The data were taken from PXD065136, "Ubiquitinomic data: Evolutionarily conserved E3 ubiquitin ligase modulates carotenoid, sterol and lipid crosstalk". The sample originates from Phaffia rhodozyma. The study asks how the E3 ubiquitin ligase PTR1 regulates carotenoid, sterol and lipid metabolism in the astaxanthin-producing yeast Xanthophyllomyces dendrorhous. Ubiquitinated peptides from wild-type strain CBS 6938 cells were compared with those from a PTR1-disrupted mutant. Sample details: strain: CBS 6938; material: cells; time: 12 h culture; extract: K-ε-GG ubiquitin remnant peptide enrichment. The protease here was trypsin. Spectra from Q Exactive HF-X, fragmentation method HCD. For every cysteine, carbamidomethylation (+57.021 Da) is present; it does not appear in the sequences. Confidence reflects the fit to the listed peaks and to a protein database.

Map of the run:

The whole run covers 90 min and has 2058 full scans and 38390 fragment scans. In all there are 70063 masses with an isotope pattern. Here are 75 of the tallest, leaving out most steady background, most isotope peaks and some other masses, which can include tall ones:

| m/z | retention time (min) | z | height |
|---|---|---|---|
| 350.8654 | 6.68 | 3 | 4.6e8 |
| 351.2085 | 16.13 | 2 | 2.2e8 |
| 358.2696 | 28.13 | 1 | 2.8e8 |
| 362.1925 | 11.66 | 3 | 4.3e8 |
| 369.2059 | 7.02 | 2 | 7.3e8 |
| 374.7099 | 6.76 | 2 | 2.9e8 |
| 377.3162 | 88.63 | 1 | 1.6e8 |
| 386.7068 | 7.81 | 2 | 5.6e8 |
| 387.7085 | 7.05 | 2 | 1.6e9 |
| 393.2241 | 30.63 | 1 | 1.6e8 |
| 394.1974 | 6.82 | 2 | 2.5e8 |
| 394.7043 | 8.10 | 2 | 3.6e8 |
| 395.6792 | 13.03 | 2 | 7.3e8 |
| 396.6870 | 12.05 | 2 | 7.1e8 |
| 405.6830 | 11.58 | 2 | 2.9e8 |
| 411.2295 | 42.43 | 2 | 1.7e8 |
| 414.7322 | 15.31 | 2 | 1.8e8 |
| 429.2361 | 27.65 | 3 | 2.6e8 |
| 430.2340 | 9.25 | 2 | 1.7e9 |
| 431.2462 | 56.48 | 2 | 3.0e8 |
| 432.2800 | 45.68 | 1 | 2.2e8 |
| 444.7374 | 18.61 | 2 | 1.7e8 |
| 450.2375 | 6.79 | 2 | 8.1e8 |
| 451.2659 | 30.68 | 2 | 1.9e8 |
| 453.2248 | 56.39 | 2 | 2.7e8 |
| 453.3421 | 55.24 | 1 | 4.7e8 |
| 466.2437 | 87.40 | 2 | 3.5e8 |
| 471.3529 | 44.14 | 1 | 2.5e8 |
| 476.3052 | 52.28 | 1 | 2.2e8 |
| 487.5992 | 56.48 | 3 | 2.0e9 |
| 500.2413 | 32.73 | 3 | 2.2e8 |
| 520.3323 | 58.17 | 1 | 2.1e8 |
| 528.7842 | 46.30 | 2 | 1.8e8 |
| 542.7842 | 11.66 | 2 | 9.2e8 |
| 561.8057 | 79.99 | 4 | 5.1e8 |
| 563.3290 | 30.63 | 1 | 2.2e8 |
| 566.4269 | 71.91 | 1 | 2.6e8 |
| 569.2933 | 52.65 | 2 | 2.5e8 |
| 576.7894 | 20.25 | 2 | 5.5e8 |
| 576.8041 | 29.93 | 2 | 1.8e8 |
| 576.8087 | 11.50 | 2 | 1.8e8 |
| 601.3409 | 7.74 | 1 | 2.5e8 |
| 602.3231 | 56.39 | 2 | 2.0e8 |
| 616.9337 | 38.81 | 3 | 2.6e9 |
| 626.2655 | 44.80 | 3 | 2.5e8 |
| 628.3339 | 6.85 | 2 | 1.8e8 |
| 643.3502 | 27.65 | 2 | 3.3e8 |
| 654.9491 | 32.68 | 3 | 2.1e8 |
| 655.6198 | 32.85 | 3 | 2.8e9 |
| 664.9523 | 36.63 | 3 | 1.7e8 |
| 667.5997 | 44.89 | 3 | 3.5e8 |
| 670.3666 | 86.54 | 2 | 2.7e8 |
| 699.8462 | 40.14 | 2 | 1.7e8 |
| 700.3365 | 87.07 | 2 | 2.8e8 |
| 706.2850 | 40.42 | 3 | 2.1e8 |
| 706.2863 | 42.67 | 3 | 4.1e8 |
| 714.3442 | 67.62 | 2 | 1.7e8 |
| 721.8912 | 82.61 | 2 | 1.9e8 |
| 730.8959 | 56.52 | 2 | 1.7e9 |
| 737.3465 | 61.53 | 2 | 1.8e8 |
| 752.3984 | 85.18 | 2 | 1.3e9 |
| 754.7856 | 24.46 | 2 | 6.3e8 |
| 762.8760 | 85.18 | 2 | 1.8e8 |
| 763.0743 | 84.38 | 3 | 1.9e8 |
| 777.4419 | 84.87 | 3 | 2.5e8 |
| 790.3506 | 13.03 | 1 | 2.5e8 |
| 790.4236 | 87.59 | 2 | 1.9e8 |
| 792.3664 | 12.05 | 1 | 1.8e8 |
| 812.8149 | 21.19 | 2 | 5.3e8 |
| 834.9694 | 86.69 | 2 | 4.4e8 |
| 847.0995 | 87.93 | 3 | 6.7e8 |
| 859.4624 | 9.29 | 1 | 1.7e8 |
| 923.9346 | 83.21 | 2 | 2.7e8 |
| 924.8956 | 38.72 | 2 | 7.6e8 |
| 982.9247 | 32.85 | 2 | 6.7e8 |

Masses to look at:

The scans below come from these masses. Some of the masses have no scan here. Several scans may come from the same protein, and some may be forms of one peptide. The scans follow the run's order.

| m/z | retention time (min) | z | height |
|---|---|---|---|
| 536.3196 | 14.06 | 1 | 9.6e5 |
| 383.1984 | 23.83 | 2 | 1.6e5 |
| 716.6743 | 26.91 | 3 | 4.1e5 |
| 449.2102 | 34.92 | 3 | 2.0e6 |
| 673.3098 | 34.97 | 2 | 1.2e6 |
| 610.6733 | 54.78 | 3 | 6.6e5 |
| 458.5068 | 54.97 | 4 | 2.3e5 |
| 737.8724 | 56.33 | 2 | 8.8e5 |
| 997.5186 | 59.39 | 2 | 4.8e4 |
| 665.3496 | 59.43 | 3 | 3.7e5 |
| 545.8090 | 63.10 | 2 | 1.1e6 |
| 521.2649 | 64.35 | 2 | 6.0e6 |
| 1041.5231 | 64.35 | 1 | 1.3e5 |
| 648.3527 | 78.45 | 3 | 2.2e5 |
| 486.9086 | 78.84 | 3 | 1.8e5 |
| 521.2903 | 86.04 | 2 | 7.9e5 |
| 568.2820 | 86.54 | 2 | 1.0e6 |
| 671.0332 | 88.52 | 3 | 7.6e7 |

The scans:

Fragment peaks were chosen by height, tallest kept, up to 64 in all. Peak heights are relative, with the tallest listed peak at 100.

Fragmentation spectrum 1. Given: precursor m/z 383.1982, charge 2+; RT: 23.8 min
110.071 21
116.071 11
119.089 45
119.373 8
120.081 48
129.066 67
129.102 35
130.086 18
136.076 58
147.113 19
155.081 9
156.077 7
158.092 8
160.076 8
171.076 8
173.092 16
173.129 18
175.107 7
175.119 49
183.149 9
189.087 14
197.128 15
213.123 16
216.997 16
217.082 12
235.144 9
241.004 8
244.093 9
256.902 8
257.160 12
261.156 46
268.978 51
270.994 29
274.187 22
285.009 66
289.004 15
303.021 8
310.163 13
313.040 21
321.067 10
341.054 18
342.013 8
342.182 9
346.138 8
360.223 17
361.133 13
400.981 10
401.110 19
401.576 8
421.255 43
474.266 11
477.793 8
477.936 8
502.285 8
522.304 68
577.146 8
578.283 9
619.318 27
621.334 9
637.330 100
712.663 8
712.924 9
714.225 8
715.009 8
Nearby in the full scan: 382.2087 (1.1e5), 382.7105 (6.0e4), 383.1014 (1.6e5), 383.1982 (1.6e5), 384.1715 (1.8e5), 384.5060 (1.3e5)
Ions assigned:
175.119  y1+
274.187  y2+
421.255  y3+
522.304  y4+
637.330  y5+
129.066  b2+
244.093  b3+
158.092  y1-NH3+
257.160  y2-NH3+
619.318  y5-H2O+
310.163  y5-H2O++
120.081  immonium F
Best match: GADTFVR
Confidence: 0.99
Source protein: Predicted GTP-binding protein MMR1 (A0A0F7SID2, Phaffia rhodozyma)

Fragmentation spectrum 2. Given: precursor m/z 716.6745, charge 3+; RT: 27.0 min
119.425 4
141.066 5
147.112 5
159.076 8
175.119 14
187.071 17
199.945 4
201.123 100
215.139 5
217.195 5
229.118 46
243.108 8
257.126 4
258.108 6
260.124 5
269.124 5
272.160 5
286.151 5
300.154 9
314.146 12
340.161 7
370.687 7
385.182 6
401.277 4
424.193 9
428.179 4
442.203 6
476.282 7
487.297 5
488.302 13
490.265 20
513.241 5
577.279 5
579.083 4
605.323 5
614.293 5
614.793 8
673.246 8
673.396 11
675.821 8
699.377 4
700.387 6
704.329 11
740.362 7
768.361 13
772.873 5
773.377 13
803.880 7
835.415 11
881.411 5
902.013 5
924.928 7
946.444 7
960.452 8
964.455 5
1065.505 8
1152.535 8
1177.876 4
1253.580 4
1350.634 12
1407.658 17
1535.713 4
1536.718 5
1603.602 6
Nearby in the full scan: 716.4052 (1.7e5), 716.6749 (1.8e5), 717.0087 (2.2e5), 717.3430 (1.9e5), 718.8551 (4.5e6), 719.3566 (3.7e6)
Ions assigned:
147.112  y1+
476.282  y3+
605.323  y4+
835.415  y6+
964.455  y7+
1065.505  y8+
1152.535  y9+
1253.580  y10+
1350.634  y11+
675.821  y11++
1407.658  y12+
704.329  y12++
1535.713  y14+
768.361  y14++
803.880  y15++
924.928  y19++
960.452  y20++
229.118  b2+
300.154  b3+
946.444  y7-H2O+
201.123  a2+
272.160  a3+
243.108  internal AGGG
257.126  internal GGAA
1536.718  y14+ isotope
Best match: DIAGGGAAGAGPTSTETEESK(+114.04)K
Confidence: 0.95
Source protein: Multidrug resistance-associated abc transporter (A0A0F7SSN3, Phaffia rhodozyma)

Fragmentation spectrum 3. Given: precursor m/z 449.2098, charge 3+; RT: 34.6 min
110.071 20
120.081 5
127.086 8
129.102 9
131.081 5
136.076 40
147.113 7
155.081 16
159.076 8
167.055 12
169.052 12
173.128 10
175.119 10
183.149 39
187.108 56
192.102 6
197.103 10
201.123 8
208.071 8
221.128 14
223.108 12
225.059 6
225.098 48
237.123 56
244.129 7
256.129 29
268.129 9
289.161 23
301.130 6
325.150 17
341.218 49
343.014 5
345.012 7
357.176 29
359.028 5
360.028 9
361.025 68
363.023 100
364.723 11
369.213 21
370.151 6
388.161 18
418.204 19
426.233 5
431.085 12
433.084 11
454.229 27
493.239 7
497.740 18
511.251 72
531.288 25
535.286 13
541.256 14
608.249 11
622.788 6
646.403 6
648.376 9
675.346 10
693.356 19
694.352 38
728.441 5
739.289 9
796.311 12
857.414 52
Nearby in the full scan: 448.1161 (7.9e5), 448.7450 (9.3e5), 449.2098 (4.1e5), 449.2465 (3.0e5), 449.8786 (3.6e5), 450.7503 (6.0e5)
Ions assigned:
175.119  y1+
289.161  y2+
418.204  y3+
531.288  y4+
694.352  y5+
857.414  y6+
497.740  y7++
541.256  y8++
622.788  y9++
237.123  a2+
357.176  internal LEN
370.151  internal YSH-H2O
388.161  internal YSH
110.071  immonium H
136.076  immonium Y
Best match: TYSHYYLENR
Confidence: 0.99
Source protein: Zinc-binding oxidoreductase (A0A0F7SWA6, Phaffia rhodozyma)

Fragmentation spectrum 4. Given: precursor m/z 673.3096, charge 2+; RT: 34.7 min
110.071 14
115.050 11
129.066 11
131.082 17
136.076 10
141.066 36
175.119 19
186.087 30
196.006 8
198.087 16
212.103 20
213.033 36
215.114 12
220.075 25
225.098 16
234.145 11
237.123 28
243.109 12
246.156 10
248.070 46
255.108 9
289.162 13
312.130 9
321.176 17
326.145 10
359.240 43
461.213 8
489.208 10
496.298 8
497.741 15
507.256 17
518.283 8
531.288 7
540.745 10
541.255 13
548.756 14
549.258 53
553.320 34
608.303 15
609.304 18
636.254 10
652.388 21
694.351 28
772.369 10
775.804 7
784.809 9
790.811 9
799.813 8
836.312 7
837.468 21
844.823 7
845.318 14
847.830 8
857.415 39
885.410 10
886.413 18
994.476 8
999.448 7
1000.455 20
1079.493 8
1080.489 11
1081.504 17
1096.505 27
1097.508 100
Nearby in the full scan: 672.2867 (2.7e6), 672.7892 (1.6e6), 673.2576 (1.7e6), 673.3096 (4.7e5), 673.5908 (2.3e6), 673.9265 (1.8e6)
The same neutral mass as scan 3, in a different charge state and at about the same time. The peaks in common include that scan's y1+, y2+, y4+, y5+, y6+, y7++ and y8++.
Ions assigned:
175.119  y1+
289.162  y2+
531.288  y4+
694.351  y5+
857.415  y6+
994.476  y7+
497.741  y7++
1081.504  y8+
541.255  y8++
489.208  b4+
237.123  a2+
461.213  a4+
110.071  immonium H
136.076  immonium Y
Best match: TYSHYYLENR
Confidence: 0.99
Source protein: Zinc-binding oxidoreductase (A0A0F7SWA6, Phaffia rhodozyma)
Likely co-fragmented peptide: SCPNNYTWSSK (2+), giving y2+ 234.145, b2+ 248.070, y3+ 321.176, y4+ 507.256, y5+ 608.303, y7+ 885.410, y8+ 999.448, y9+ 1096.505

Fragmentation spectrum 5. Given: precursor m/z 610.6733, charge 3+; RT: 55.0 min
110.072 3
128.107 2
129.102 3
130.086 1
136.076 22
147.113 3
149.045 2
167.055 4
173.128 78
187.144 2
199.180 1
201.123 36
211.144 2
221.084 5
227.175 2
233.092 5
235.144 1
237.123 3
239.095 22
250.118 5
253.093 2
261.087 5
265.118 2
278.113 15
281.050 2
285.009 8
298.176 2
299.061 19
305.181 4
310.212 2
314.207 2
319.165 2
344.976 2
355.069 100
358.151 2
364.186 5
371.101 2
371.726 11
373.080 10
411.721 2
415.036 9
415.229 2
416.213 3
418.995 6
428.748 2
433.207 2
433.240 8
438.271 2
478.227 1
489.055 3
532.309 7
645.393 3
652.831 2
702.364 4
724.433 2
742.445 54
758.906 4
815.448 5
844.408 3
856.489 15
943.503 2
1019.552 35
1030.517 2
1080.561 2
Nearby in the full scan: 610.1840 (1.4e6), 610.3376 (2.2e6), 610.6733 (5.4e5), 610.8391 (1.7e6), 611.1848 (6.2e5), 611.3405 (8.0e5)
Ions assigned:
147.113  y1+
943.503  y9+
1080.561  y10+
652.831  y12++
702.364  y13++
758.906  y14++
815.448  y15++
201.123  b2+
314.207  b3+
129.102  y1-H2O+
130.086  y1-NH3+
173.128  a2+
110.072  immonium H
Best match: TVILVSHHVQLCAPGAK
Confidence: 0.90
Source protein: Multidrug resistance-associated abc transporter (A0A0F7SSN3, Phaffia rhodozyma)
Likely co-fragmented peptide: TVYNPLVQGTK (2+), giving y3+ 305.181, b3+ 364.186, y4+ 433.240, b4+ 478.227, y5+ 532.309, y6+ 645.393, y7+ 742.445, y8+ 856.489, y9+ 1019.552

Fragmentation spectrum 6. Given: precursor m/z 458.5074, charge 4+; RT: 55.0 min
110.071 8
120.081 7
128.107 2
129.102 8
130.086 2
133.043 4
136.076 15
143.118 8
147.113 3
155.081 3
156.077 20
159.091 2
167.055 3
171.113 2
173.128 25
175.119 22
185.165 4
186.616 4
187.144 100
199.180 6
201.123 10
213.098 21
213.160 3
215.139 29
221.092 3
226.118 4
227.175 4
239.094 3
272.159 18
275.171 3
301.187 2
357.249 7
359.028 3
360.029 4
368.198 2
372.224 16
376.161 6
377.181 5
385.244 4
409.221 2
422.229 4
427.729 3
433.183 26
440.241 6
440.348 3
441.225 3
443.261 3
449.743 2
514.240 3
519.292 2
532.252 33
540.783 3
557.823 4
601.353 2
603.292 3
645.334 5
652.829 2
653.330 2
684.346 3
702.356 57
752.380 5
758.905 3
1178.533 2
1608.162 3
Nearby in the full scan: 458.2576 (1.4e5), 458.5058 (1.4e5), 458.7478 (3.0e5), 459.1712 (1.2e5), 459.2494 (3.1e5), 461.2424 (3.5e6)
Ions assigned:
147.113  y1+
275.171  y3+
372.224  y4+
186.616  y4++
443.261  y5+
603.292  y6+
540.783  y10++
652.829  y12++
758.905  y14++
201.123  b2+
557.823  b10++
129.102  y1-H2O+
130.086  y1-NH3+
173.128  a2+
226.118  internal APG
110.071  immonium H
133.043  immonium C(cam)
653.330  y12++ isotope
Best match: TVILVSHHVQLCAPGAK as its M+1 isotope
Confidence: 0.99
Source protein: Multidrug resistance-associated abc transporter (A0A0F7SSN3, Phaffia rhodozyma)

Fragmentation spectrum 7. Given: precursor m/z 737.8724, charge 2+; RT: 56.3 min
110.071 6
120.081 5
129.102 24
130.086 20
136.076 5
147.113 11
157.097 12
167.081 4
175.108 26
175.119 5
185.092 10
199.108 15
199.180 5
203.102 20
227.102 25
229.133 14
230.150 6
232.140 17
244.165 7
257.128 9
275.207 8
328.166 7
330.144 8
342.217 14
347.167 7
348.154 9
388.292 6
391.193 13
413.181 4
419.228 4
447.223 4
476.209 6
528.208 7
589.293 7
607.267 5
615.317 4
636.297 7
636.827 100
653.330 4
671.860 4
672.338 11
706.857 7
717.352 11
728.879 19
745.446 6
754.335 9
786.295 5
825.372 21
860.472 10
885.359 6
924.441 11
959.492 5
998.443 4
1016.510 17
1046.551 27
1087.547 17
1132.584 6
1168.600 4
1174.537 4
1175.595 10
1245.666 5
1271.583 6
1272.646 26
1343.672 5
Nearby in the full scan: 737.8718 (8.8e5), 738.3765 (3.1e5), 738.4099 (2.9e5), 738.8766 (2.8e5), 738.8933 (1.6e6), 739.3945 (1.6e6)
Ions assigned:
147.113  y1+
275.207  y2+
388.292  y3+
745.446  y6+
860.472  y7+
1046.551  y8+
1175.595  y9+
1272.646  y10+
636.827  y10++
203.102  b2+
129.102  y1-H2O+
130.086  y1-NH3+
185.092  b2-H2O+
175.108  a2+
199.108  internal TP
227.102  internal PE
413.181  internal PEW
528.208  internal PEWD
786.295  internal PEWDEE
Best match: TTPEWDEEVLKK
Confidence: 0.99
Source protein: Zinc-binding oxidoreductase (A0A0F7SWA6, Phaffia rhodozyma)

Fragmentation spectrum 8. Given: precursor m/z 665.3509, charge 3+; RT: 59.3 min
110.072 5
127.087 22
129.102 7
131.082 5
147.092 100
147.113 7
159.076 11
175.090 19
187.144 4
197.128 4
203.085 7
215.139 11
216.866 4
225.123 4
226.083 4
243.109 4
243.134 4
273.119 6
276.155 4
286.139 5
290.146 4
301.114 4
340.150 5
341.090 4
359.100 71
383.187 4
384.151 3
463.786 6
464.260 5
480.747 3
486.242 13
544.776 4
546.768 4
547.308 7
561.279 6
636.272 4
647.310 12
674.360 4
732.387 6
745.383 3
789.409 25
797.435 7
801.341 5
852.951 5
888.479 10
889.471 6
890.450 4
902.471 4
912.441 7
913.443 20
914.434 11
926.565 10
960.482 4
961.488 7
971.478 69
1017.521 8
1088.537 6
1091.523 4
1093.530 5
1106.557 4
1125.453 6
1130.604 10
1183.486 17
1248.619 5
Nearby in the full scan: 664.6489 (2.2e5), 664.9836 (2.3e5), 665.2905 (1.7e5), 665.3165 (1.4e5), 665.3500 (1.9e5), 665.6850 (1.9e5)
Ions assigned:
147.113  y1+
276.155  y2+
547.308  y5+
732.387  y7+
789.409  y8+
888.479  y9+
1017.521  y10+
1130.604  y11+
797.435  y16++
159.076  b2+
273.119  b3+
383.187  b8++
1106.557  b11+
129.102  y1-H2O+
852.951  y17-NH3++
384.151  b4-NH3+
960.482  b10-NH3+
480.747  b10-NH3++
544.776  b11-H2O++
131.082  a2+
243.109  internal GGQ
286.139  internal EVG
110.072  immonium H
Best match: TGNQGVAHVLEVGGQGTIEK
Confidence: 0.99
Source protein: Zinc-binding oxidoreductase (A0A0F7SWA6, Phaffia rhodozyma)

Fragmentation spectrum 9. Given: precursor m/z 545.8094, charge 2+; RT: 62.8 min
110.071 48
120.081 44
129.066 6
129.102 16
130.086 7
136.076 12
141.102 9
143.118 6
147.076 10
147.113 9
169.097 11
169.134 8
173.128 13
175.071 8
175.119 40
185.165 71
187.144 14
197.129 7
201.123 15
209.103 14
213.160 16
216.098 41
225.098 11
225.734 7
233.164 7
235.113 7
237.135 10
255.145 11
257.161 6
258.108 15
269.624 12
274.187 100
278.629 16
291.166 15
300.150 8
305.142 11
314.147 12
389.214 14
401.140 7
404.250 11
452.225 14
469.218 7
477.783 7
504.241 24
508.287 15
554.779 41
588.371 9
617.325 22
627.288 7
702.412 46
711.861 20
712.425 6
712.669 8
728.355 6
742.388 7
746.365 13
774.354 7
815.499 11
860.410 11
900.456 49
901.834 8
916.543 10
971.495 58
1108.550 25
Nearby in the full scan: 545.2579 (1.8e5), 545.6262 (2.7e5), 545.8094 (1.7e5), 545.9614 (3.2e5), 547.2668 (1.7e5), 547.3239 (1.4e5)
Ions assigned:
147.113  y1+
291.166  y3+
404.250  y4+
588.371  y6+
702.412  y7+
815.499  y8+
916.543  y9+
175.071  b2+
129.102  y1-H2O+
130.086  y1-NH3+
258.108  b3-H2O+
147.076  a2+
Best match: SSTINALLGSK
Confidence: 0.90
Source protein: Predicted GTP-binding protein MMR1 (A0A0F7SID2, Phaffia rhodozyma)
Likely co-fragmented peptide: VLSQVHAGTSFGYIR (3+), giving y1+ 175.119, b2+ 213.160, y4+ 508.287, y6+ 742.388, y8+ 900.456, y9+ 971.495, y10+ 1108.550

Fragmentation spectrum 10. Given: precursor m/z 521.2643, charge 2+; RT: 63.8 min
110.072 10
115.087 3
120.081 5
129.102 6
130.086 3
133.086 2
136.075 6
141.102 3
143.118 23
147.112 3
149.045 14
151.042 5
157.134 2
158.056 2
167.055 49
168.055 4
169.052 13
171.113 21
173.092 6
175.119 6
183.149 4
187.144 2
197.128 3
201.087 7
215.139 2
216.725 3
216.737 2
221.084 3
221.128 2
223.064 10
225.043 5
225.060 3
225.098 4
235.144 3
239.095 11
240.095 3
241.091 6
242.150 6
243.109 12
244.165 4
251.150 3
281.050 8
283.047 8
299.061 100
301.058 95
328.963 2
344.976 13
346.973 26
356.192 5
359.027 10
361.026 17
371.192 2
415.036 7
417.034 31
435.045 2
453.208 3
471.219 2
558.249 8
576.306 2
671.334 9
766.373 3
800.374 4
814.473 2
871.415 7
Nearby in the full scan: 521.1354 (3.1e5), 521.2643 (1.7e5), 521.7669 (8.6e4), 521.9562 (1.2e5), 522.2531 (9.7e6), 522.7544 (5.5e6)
Ions assigned:
243.109  y2+
356.192  y3+
471.219  y4+
558.249  y5+
671.334  y6+
800.374  y7+
871.415  y8+
171.113  b2+
242.150  b3+
371.192  b4+
225.098  y2-H2O+
453.208  y4-H2O+
143.118  a2+
110.072  immonium H
Best match: GLAELSDLHS
Confidence: 0.99
Source protein: Predicted GTP-binding protein MMR1 (A0A0F7SID2, Phaffia rhodozyma)

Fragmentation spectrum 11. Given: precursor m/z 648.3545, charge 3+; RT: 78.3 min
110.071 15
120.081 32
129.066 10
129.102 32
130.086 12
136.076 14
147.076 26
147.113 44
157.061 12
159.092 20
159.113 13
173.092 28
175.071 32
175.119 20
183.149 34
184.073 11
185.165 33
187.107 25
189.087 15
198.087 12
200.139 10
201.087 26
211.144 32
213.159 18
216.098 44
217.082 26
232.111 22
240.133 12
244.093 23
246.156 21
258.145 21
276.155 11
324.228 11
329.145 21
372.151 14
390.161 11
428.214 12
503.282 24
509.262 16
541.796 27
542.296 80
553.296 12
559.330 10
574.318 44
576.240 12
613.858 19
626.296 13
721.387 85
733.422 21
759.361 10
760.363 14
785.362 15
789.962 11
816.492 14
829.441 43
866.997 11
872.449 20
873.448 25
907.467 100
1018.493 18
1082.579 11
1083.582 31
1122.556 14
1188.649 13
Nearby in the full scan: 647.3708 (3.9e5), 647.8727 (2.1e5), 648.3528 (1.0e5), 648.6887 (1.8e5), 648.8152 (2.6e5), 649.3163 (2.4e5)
Ions assigned:
147.113  y1+
816.492  y6+
1188.649  y10+
201.087  b2+
329.145  b3+
428.214  b4+
129.102  y1-H2O+
130.086  y1-NH3+
258.145  y2-NH3+
173.092  a2+
Best match: AEQVVLDGSDLSK(+114.04)VIQK
Confidence: 0.75
Source protein: Multidrug resistance-associated abc transporter (A0A0F7SSN3, Phaffia rhodozyma), if the peptide is right

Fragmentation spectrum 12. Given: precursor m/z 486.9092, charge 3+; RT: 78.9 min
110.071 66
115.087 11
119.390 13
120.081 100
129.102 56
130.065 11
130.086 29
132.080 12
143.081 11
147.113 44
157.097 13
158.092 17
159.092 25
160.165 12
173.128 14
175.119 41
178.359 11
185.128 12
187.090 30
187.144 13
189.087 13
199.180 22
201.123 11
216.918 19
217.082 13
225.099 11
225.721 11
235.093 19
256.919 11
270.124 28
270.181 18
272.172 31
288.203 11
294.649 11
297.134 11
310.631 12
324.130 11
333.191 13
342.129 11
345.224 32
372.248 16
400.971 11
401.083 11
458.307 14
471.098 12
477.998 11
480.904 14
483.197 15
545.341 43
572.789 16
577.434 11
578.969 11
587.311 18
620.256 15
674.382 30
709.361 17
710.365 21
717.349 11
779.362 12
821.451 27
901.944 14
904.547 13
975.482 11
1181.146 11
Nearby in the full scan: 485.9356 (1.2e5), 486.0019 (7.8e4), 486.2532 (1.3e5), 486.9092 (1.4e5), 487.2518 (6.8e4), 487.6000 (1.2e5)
Ions assigned:
175.119  y1+
288.203  y2+
345.224  y3+
458.307  y4+
545.341  y5+
674.382  y6+
821.451  y7+
572.789  y10++
158.092  y1-NH3+
297.134  b2-H2O+
483.197  b4-H2O+
620.256  b5-H2O+
310.631  b5-H2O++
480.904  prec-H2O+++
324.130  internal ADH
110.071  immonium H
120.081  immonium F
159.092  immonium W
Best match: QWADHFESLGIR
Confidence: 0.99
Source protein: Predicted GTP-binding protein MMR1 (A0A0F7SID2, Phaffia rhodozyma)

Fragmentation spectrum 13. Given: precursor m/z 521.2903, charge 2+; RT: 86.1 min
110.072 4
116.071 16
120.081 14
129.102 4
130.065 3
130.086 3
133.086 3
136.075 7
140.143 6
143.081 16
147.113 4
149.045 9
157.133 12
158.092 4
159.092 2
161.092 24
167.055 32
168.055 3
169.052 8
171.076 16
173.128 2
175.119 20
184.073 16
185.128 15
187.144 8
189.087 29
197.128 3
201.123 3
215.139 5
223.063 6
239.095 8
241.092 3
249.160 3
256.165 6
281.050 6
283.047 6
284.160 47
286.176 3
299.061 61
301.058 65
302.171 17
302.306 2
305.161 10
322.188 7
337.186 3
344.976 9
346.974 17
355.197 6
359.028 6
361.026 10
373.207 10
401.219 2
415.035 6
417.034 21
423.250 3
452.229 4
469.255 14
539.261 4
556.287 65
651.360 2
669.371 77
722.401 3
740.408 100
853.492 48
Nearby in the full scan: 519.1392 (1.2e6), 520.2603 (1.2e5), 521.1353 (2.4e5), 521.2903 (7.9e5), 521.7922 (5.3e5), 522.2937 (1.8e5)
Ions assigned:
175.119  y1+
322.188  y2+
469.255  y3+
556.287  y4+
669.371  y5+
740.408  y6+
853.492  y7+
189.087  b2+
302.171  b3+
373.207  b4+
158.092  y1-NH3+
305.161  y2-NH3+
452.229  y3-NH3+
539.261  y4-NH3+
651.360  y5-H2O+
722.401  y6-H2O+
171.076  b2-H2O+
284.160  b3-H2O+
355.197  b4-H2O+
161.092  a2+
157.133  internal LA-CO
173.128  internal LS-CO
185.128  internal LA
187.144  internal TL-CO
197.128  internal TL-H2O
201.123  internal LS
215.139  internal TL
286.176  internal TLA
120.081  immonium F
Best match: STLALSFFR
Confidence: 0.99
Source protein: Multidrug resistance-associated abc transporter (A0A0F7SSN3, Phaffia rhodozyma)

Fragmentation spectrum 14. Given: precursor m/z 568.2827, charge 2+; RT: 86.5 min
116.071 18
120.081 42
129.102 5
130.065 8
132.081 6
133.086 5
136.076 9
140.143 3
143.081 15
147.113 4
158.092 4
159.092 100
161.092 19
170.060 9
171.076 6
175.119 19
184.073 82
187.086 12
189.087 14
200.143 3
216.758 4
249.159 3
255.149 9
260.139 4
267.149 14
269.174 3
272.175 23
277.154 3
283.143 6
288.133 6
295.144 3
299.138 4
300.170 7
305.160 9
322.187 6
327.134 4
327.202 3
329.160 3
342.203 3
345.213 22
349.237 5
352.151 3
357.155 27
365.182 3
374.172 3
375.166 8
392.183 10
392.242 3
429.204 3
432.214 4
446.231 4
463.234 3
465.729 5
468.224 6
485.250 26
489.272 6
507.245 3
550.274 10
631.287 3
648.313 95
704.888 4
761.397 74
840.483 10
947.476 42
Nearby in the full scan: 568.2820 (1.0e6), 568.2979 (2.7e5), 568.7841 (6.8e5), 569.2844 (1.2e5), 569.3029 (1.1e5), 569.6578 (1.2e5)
Ions assigned:
175.119  y1+
322.187  y2+
485.250  y3+
648.313  y4+
761.397  y5+
947.476  y6+
189.087  b2+
375.166  b3+
158.092  y1-NH3+
305.160  y2-NH3+
468.224  y3-NH3+
631.287  y4-NH3+
465.729  y6-NH3++
171.076  b2-H2O+
357.155  b3-H2O+
161.092  a2+
249.159  internal LY-CO
260.139  internal TW-CO
272.175  internal WL-CO
277.154  internal LY
288.133  internal TW
299.138  internal YY-CO
300.170  internal WL
327.134  internal YY
463.234  internal WLY
120.081  immonium F
136.076  immonium Y
159.092  immonium W
Best match: STWLYYFR
Confidence: 0.99
Source protein: Multidrug resistance-associated abc transporter (A0A0F7SSN3, Phaffia rhodozyma)

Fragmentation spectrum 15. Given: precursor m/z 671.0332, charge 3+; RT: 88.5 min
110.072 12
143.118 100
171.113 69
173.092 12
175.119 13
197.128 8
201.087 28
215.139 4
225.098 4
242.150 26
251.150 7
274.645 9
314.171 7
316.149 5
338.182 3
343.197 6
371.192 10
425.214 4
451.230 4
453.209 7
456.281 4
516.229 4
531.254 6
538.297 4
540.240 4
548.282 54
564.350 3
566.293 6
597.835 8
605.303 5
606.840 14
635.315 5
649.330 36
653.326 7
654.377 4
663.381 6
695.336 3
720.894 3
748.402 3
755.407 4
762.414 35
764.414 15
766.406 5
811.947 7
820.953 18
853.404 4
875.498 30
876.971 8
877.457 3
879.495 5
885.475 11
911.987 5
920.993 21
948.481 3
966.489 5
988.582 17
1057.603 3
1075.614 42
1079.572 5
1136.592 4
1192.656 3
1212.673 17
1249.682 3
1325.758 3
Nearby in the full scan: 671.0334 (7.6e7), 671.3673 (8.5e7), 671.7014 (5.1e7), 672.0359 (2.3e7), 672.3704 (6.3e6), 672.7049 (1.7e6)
Compared with scan 10, the neutral mass is about 969.56 Da heavier. Recurring here: that scan's b2+, b3+ and b4+. Shifted by that mass: that scan's y2+ to 1212.673 (y10+ here), y3+ to 1325.758 (y11+ here).
Ions assigned:
175.119  y1+
451.230  y3+
548.282  y4+
274.645  y4++
649.330  y5+
762.414  y6+
875.498  y7+
988.582  y8+
1075.614  y9+
1212.673  y10+
606.840  y10++
1325.758  y11+
663.381  y11++
720.894  y12++
764.414  y13++
820.953  y14++
885.475  y15++
920.993  y16++
171.113  b2+
242.150  b3+
371.192  b4+
1136.592  b11+
1249.682  b12+
531.254  y4-NH3+
1057.603  y9-H2O+
597.835  y10-H2O++
654.377  y11-H2O++
755.407  y13-H2O++
811.947  y14-H2O++
911.987  y16-H2O++
143.118  a2+
343.197  a4+
173.092  internal AE-CO
197.128  internal LT-H2O
201.087  internal AE
215.139  internal LT
225.098  internal HS
251.150  internal LH
314.171  internal LAE
316.149  internal LSD
338.182  internal LHS
453.209  internal SDLH
110.072  immonium H
Best match: GLAELSDLHSLLLTPFER
Confidence: 0.99
Source protein: Predicted GTP-binding protein MMR1 (A0A0F7SID2, Phaffia rhodozyma)

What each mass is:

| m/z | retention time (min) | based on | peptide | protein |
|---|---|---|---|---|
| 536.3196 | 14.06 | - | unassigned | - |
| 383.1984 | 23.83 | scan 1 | GADTFVR | Predicted GTP-binding protein MMR1 (A0A0F7SID2) |
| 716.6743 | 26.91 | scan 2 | DIAGGGAAGAGPTSTETEESK(+114.04)K | Multidrug resistance-associated abc transporter (A0A0F7SSN3) |
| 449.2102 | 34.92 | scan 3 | TYSHYYLENR | Zinc-binding oxidoreductase (A0A0F7SWA6) |
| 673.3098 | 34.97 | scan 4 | TYSHYYLENR | Zinc-binding oxidoreductase (A0A0F7SWA6) |
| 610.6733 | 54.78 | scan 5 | TVILVSHHVQLCAPGAK | Multidrug resistance-associated abc transporter (A0A0F7SSN3) |
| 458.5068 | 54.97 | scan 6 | TVILVSHHVQLCAPGAK as its M+1 isotope | Multidrug resistance-associated abc transporter (A0A0F7SSN3) |
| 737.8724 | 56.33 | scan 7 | TTPEWDEEVLKK | Zinc-binding oxidoreductase (A0A0F7SWA6) |
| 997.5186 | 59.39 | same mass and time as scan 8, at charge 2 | TGNQGVAHVLEVGGQGTIEK | Zinc-binding oxidoreductase (A0A0F7SWA6) |
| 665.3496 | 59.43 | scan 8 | TGNQGVAHVLEVGGQGTIEK | Zinc-binding oxidoreductase (A0A0F7SWA6) |
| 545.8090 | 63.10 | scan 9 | SSTINALLGSK | Predicted GTP-binding protein MMR1 (A0A0F7SID2) |
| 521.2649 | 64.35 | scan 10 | GLAELSDLHS | Predicted GTP-binding protein MMR1 (A0A0F7SID2) |
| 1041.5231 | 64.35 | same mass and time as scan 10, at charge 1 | GLAELSDLHS | Predicted GTP-binding protein MMR1 (A0A0F7SID2) |
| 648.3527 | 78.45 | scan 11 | AEQVVLDGSDLSK(+114.04)VIQK (uncertain) | Multidrug resistance-associated abc transporter (A0A0F7SSN3), if the peptide is right |
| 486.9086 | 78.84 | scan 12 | QWADHFESLGIR | Predicted GTP-binding protein MMR1 (A0A0F7SID2) |
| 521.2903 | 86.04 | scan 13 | STLALSFFR | Multidrug resistance-associated abc transporter (A0A0F7SSN3) |
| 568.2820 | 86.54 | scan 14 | STWLYYFR | Multidrug resistance-associated abc transporter (A0A0F7SSN3) |
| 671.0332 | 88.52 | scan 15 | GLAELSDLHSLLLTPFER | Predicted GTP-binding protein MMR1 (A0A0F7SID2) |

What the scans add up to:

- Scans 1, 9, 10, 12 and 15: 5 peptides of Predicted GTP-binding protein MMR1 (A0A0F7SID2, Phaffia rhodozyma). These scans cover residues 138-155, 233-244, 383-393 and 570-576 of its 726 residues.
- Scans 2, 5, 6, 13 and 14: 4 peptides of Multidrug resistance-associated abc transporter (A0A0F7SSN3, Phaffia rhodozyma). These scans cover residues 445-466, 922-938, 1037-1044 and 1408-1416 of its 1643 residues. Scan 11 may belong here too.
- Scans 3, 4, 7 and 8: 3 peptides of Zinc-binding oxidoreductase (A0A0F7SWA6, Phaffia rhodozyma). These scans cover residues 31-40 and 256-287 of its 394 residues.